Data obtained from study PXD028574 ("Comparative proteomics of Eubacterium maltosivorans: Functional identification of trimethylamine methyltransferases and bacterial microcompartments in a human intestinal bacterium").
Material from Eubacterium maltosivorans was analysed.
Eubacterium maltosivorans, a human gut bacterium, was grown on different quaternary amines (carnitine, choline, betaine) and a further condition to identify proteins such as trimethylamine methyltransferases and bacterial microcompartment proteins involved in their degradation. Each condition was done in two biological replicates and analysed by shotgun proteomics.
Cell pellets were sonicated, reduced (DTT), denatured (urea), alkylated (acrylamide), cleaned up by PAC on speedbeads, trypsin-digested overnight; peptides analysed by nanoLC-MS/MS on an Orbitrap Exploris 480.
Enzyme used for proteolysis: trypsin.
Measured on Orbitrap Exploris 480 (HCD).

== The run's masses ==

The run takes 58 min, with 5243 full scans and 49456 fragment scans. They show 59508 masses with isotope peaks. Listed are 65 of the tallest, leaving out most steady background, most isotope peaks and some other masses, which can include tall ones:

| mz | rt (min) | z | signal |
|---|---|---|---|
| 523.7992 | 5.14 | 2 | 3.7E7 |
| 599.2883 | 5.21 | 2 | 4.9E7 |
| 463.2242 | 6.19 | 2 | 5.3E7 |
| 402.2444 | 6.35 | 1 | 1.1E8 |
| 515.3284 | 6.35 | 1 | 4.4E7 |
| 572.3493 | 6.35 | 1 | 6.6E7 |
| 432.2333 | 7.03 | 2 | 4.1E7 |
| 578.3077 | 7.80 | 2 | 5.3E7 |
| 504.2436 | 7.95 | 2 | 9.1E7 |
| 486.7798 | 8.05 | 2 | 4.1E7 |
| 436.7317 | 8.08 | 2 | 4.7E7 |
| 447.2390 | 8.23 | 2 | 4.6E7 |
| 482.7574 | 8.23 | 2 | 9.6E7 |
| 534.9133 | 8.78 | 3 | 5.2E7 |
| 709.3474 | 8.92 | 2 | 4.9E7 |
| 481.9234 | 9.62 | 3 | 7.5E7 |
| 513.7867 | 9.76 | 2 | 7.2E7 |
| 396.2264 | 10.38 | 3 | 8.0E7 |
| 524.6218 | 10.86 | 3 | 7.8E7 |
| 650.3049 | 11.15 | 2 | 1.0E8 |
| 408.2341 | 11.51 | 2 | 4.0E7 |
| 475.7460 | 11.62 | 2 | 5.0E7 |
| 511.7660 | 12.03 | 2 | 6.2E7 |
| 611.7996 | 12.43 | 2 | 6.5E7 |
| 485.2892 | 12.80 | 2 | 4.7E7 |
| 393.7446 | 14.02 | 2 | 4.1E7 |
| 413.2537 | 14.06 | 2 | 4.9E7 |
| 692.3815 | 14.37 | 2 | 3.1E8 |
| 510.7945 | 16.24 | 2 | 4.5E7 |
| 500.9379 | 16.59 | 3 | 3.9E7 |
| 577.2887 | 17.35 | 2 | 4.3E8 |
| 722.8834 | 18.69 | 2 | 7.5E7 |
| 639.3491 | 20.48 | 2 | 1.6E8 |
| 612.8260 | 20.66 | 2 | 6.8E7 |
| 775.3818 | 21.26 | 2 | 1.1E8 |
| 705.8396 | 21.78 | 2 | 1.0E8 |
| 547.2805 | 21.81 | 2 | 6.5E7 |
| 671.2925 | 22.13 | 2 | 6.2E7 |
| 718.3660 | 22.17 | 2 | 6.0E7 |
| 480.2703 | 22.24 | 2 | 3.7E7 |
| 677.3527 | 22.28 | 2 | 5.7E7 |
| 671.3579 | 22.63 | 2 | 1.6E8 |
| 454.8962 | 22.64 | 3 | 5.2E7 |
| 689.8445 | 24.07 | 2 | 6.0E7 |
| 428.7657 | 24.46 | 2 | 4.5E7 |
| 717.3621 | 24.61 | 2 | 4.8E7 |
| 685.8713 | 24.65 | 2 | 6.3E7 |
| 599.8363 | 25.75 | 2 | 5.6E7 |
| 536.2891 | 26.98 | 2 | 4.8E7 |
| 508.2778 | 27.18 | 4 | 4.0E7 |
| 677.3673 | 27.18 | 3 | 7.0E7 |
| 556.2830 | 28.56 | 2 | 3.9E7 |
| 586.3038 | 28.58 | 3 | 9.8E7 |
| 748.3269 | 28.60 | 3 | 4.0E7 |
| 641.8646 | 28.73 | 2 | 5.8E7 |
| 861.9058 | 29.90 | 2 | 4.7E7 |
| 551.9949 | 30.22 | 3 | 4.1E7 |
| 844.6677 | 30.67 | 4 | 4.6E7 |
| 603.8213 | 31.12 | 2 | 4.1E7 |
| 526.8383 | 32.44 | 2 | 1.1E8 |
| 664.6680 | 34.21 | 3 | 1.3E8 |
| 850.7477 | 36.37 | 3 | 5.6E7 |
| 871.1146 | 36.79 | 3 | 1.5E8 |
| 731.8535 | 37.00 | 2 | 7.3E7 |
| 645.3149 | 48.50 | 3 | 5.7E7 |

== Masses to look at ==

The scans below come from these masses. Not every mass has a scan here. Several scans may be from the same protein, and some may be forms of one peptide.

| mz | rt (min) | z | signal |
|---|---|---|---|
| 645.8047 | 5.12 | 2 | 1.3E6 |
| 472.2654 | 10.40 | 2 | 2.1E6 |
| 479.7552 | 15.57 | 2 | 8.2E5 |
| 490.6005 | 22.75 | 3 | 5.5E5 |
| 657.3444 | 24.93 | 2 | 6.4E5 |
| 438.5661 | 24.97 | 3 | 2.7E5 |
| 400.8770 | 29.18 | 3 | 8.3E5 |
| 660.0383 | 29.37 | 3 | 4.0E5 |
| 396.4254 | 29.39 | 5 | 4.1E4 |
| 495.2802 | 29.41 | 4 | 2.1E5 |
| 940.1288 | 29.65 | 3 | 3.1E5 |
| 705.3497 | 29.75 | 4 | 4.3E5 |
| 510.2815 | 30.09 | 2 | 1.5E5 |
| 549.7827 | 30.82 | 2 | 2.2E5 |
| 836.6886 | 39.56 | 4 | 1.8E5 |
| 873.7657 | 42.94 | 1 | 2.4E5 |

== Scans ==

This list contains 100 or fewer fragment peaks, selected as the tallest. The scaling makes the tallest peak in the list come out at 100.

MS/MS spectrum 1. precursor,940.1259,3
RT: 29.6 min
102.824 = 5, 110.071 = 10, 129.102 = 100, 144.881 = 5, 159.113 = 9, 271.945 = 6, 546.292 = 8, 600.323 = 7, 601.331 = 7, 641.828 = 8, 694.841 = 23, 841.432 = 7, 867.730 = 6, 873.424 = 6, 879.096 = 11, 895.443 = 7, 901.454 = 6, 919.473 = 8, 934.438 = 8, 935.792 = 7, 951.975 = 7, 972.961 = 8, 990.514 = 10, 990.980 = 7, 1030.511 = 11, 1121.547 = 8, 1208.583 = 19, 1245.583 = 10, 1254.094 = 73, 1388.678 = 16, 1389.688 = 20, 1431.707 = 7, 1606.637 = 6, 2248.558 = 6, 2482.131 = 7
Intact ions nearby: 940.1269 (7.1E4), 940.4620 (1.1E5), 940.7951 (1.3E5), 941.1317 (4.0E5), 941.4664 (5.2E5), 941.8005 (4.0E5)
Proposed peptide: LRAQMPFGEPTAMPGDKDFQPLSER
Conf.: tentative
Other contenders: nothing close
Ions assigned:
601.33 y5+
1388.68 y12+
694.84 y12++
600.32 b5+
901.45 b8+
1030.51 b9+
641.83 b12-NH3++
934.44 precursor-NH3+++
1389.69 y12+ isotope

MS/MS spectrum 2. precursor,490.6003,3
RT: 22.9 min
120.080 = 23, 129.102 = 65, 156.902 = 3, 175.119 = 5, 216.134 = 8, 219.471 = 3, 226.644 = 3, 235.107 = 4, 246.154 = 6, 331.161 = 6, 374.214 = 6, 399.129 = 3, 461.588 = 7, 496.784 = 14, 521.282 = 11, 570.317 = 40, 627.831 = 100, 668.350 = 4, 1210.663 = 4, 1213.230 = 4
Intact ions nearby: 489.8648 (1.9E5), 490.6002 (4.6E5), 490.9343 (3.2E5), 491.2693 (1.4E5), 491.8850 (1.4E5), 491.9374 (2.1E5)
Proposed peptide: SKDFYSAILNRR
Conf.: fairly confident
Other contenders: nothing close
Ions assigned:
175.12 y1+
496.78 y8++
570.32 y9++
627.83 y10++
461.59 y11+++
216.13 b2+
331.16 b3+
120.08 immonium F

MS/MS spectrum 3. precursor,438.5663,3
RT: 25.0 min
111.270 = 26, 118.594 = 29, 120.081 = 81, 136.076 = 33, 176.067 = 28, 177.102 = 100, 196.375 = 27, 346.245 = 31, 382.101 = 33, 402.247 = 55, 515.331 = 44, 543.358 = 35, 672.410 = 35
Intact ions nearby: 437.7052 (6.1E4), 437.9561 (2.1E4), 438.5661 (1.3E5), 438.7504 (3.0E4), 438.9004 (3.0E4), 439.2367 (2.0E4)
Proposed peptide: SKDFYSAILNR
Conf.: tentative
Other contenders: nothing close
Ions assigned:
402.25 y3+
515.33 y4+
120.08 immonium F
136.08 immonium Y

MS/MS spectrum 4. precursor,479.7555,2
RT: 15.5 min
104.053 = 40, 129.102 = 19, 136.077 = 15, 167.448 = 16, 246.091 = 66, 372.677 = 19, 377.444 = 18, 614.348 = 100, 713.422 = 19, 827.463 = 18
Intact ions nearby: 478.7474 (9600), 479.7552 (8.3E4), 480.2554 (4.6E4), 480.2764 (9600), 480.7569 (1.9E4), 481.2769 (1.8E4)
Proposed peptide: MNVPQELK
Conf.: fairly confident
Other contenders: nothing close
Ions assigned:
614.35 y5+
713.42 y6+
827.46 y7+
246.09 b2+
129.10 y1-H2O+
104.05 immonium M

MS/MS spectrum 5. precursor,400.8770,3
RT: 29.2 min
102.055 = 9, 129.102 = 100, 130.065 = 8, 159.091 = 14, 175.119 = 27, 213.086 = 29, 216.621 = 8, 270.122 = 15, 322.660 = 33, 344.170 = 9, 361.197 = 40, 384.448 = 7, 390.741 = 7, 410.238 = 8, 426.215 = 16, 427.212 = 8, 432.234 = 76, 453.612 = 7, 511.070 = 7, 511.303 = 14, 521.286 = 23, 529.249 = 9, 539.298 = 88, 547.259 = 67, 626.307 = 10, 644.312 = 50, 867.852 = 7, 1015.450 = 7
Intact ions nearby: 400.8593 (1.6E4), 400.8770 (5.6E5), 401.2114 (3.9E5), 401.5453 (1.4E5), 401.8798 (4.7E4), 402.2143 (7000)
Proposed peptide: EWKLPDAWR
Conf.: confident
Other contenders: nothing close
Ions assigned:
175.12 y1+
361.20 y2+
432.23 y3+
216.62 y3++
547.26 y4+
644.31 y5+
322.66 y5++
344.17 y2-NH3+
529.25 y4-H2O+
626.31 y5-H2O+
426.22 b3-H2O+
539.30 b4-H2O+
102.06 a1+
213.09 int(PD)
159.09 immonium W

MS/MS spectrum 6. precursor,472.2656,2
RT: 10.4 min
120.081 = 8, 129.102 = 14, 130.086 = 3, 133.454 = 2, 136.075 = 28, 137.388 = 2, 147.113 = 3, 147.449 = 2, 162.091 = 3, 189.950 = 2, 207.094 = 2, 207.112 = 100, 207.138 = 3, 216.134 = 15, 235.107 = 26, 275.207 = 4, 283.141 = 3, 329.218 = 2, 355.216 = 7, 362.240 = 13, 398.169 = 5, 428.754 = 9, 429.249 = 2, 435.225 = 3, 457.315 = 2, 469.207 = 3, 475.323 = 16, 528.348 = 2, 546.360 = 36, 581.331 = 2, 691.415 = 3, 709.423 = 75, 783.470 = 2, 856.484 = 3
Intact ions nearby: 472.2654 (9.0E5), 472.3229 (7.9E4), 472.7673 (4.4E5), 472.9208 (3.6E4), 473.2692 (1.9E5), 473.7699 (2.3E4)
Proposed peptide: SFYAISKK
Conf.: confident
Other contenders: nothing close
Ions assigned:
147.11 y1+
275.21 y2+
362.24 y3+
475.32 y4+
546.36 y5+
709.42 y6+
355.22 y6++
856.48 y7+
428.75 y7++
235.11 b2+
398.17 b3+
469.21 b4+
129.10 y1-H2O+
130.09 y1-NH3+
457.32 y4-H2O+
528.35 y5-H2O+
691.42 y6-H2O+
207.11 a2+
216.13 int(SK)
329.22 int(ISK)
435.23 int(YAIS)
120.08 immonium F
136.08 immonium Y

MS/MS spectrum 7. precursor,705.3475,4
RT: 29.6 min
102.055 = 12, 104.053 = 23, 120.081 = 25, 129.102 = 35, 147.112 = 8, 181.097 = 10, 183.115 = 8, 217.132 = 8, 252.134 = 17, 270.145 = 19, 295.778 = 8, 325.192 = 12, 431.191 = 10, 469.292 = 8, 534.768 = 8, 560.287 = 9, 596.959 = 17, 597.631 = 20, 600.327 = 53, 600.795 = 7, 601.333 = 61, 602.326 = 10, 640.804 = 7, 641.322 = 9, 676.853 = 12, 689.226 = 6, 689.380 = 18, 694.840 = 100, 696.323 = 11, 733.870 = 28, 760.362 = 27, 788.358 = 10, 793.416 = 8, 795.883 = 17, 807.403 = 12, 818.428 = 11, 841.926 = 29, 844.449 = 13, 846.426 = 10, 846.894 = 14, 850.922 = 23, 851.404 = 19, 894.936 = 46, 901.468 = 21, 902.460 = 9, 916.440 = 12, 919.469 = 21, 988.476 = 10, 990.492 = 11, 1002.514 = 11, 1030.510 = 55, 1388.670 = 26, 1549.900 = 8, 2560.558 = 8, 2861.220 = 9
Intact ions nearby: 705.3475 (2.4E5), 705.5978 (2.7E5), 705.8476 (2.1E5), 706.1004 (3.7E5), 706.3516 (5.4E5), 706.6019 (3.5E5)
Proposed peptide: LRAQMPFGEPTAMPGDKDFQPLSER
Conf.: fairly confident
Other contenders: nothing close
Ions assigned:
601.33 y5+
560.29 y9++
1388.67 y12+
694.84 y12++
760.36 y13++
795.88 y14++
894.94 y16++
596.96 y16+++
469.29 b4+
600.33 b5+
844.45 b7+
901.47 b8+
1030.51 b9+
641.32 b12-H2O++
1002.51 a9+
252.13 int(PTA-H2O)
270.15 int(PTA)
431.19 int(PFGE)
102.06 immonium E
104.05 immonium M
120.08 immonium F

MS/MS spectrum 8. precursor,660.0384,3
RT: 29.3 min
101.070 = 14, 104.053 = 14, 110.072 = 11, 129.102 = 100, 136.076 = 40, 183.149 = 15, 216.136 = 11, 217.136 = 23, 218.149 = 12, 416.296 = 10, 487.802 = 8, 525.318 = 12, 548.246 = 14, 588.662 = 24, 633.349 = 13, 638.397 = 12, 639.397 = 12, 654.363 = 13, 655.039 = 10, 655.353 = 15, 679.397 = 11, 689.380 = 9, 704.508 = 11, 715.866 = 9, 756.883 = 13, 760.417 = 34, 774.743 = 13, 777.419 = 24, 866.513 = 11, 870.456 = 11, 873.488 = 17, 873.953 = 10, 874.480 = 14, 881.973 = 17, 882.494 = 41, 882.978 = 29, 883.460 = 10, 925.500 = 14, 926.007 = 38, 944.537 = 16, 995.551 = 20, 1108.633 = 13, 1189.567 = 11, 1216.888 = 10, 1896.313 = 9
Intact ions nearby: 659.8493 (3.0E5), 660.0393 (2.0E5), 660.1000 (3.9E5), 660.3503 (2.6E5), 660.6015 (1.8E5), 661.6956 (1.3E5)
Proposed peptide: KSPISDNKIEEVIGHAIK
Conf.: fairly confident
Other contenders: nothing close
Ions assigned:
525.32 y5+
638.40 y6+
866.51 y8+
995.55 y9+
1108.63 y10+
881.97 y16++
925.50 y17++
216.14 b2+
870.46 b8+
129.10 y1-H2O+
873.49 y16-NH3++
654.36 precursor-NH3+++
110.07 immonium H
Probably mixed in: MLAHLLKYDSAQGTYALADKVEAK, charge 4, m/z 659.85; its peaks: y2+ 218.15, b6+ 679.40, y6+ 689.38, y7+ 760.42, y9+ 944.54

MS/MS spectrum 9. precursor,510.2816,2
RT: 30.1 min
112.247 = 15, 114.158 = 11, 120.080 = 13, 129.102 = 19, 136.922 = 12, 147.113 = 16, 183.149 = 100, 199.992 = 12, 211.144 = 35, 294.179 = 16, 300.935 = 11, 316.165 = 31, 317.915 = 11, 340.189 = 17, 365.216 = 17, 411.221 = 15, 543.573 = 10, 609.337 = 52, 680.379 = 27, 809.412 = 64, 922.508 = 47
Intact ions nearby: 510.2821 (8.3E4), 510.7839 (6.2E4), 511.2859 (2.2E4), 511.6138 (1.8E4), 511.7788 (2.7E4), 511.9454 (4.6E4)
Proposed peptide: PLEAPFAFK
Conf.: confident
Other contenders: nothing close
Ions assigned:
147.11 y1+
294.18 y2+
365.22 y3+
609.34 y5+
680.38 y6+
809.41 y7+
922.51 y8+
211.14 b2+
340.19 b3+
411.22 b4+
129.10 y1-H2O+
183.15 a2+
316.17 int(APF)
120.08 immonium F

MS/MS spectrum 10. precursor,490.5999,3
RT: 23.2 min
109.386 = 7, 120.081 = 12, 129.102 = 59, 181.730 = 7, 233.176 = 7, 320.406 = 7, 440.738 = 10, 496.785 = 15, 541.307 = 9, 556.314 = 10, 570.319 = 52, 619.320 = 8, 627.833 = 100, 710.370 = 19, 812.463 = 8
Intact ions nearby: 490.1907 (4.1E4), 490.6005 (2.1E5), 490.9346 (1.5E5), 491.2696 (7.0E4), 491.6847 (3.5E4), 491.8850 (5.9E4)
Same precursor as scan 2 and at about the same time. Shared peaks include that scan's y8++, y9++ and y10++.
Proposed peptide: SKDFYSAILNRR
Conf.: fairly confident
Other contenders: nothing close
Ions assigned:
496.79 y8++
570.32 y9++
627.83 y10++
812.46 y7-NH3+
619.32 y10-NH3++
120.08 immonium F

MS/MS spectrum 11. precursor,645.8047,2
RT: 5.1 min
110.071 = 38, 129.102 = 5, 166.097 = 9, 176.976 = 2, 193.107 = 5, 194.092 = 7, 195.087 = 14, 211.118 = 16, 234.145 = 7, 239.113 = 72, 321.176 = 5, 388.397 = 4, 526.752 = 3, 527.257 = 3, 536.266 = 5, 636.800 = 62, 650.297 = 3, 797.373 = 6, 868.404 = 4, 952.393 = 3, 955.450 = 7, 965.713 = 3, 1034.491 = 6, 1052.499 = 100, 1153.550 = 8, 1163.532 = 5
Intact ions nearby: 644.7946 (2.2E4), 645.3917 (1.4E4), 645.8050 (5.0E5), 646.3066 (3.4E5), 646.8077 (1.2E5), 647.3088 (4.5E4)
Proposed peptide: HTPSAFNSQSSK
Conf.: confident
Other contenders: nothing close
Ions assigned:
234.15 y2+
321.18 y3+
536.27 y5+
797.37 y7+
868.40 y8+
955.45 y9+
1052.50 y10+
526.75 y10++
1153.55 y11+
239.11 b2+
129.10 y1-H2O+
1034.49 y10-H2O+
211.12 a2+
636.80 precursor-H2O++
110.07 immonium H
527.26 y10++ isotope

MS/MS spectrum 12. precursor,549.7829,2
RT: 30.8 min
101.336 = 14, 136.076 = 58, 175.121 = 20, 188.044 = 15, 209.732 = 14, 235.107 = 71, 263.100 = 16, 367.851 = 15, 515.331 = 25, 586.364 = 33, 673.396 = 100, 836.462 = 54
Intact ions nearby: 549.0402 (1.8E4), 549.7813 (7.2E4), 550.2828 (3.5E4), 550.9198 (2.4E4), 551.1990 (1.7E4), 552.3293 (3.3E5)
Proposed peptide: DFYSAILNR
Conf.: confident
Other contenders: nothing close
Ions assigned:
175.12 y1+
515.33 y4+
586.36 y5+
673.40 y6+
836.46 y7+
263.10 b2+
235.11 a2+
136.08 immonium Y

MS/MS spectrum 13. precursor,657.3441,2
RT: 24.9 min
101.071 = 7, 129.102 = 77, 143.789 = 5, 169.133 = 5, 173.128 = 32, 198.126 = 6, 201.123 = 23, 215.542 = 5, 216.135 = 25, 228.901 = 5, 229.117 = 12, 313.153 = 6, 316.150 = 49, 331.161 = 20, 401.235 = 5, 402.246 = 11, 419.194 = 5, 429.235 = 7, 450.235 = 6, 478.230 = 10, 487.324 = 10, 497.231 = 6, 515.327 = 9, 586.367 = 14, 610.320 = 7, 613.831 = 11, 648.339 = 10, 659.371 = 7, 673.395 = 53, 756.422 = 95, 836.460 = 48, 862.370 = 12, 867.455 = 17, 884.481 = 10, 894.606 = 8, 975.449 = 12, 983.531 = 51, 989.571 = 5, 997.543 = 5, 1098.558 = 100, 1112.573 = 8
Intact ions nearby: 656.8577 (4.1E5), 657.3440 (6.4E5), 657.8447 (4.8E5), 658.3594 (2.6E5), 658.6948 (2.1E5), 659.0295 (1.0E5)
Against scan 12, the neutral mass is about 215.12 Da heavier. The peaks in common include scan 12's y4+, y5+, y6+ and y7+. Moved by the same mass: scan 12's b2+ to 478.23 (b4+ here).
Proposed peptide: SKDFYSAILNR
Conf.: confident
Other contenders: nothing close
Ions assigned:
402.25 y3+
515.33 y4+
586.37 y5+
673.40 y6+
836.46 y7+
983.53 y8+
1098.56 y9+
613.83 y10++
216.14 b2+
331.16 b3+
478.23 b4+
198.13 b2-H2O+
313.15 b3-H2O+
450.24 a4+
648.34 precursor-H2O++

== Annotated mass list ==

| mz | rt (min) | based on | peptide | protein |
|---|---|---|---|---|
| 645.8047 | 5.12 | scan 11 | HTPSAFNSQSSK | Nitroreductase (A0A4P9CBU8) |
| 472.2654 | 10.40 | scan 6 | SFYAISKK | Nitroreductase (A0A4P9CBU8) |
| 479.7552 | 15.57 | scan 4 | MNVPQELK | gcvH |
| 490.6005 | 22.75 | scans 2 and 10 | SKDFYSAILNRR | Nitroreductase (A0A4P9CBU8) |
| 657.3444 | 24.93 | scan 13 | SKDFYSAILNR | Nitroreductase (A0A4P9CBU8) |
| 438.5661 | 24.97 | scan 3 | SKDFYSAILNR (uncertain) | Nitroreductase (A0A4P9CBU8), if the peptide is right |
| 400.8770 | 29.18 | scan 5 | EWKLPDAWR | Nitroreductase (A0A4P9CBU8) |
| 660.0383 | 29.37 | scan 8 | KSPISDNKIEEVIGHAIK | Nitroreductase (A0A4P9CBU8) |
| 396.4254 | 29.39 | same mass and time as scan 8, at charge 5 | KSPISDNKIEEVIGHAIK | Nitroreductase (A0A4P9CBU8) |
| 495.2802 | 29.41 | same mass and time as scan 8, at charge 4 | KSPISDNKIEEVIGHAIK | Nitroreductase (A0A4P9CBU8) |
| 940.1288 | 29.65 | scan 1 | LRAQMPFGEPTAMPGDKDFQPLSER (uncertain) | Nitroreductase (A0A4P9CBU8), if the peptide is right |
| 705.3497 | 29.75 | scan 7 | LRAQMPFGEPTAMPGDKDFQPLSER | Nitroreductase (A0A4P9CBU8) |
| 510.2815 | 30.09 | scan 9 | PLEAPFAFK | gcvH |
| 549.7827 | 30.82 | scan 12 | DFYSAILNR | Nitroreductase (A0A4P9CBU8) |
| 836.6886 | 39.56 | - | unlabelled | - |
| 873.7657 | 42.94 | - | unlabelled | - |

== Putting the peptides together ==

- Scans 2, 5, 6, 7, 8, 10, 11, 12 and 13: 8 peptides of Nitroreductase (CPZ25_017630, A0A4P9CBU8). These scans cover residues 2-50 and 161-194 of its 199 residues. Scans 1 and 3 may belong here too.
- Scans 4 and 9: 2 peptides of Glycine cleavage system H protein (gcvH, A0A4P9CAY5). These scans cover residues 1-8 and 68-76 of its 126 residues.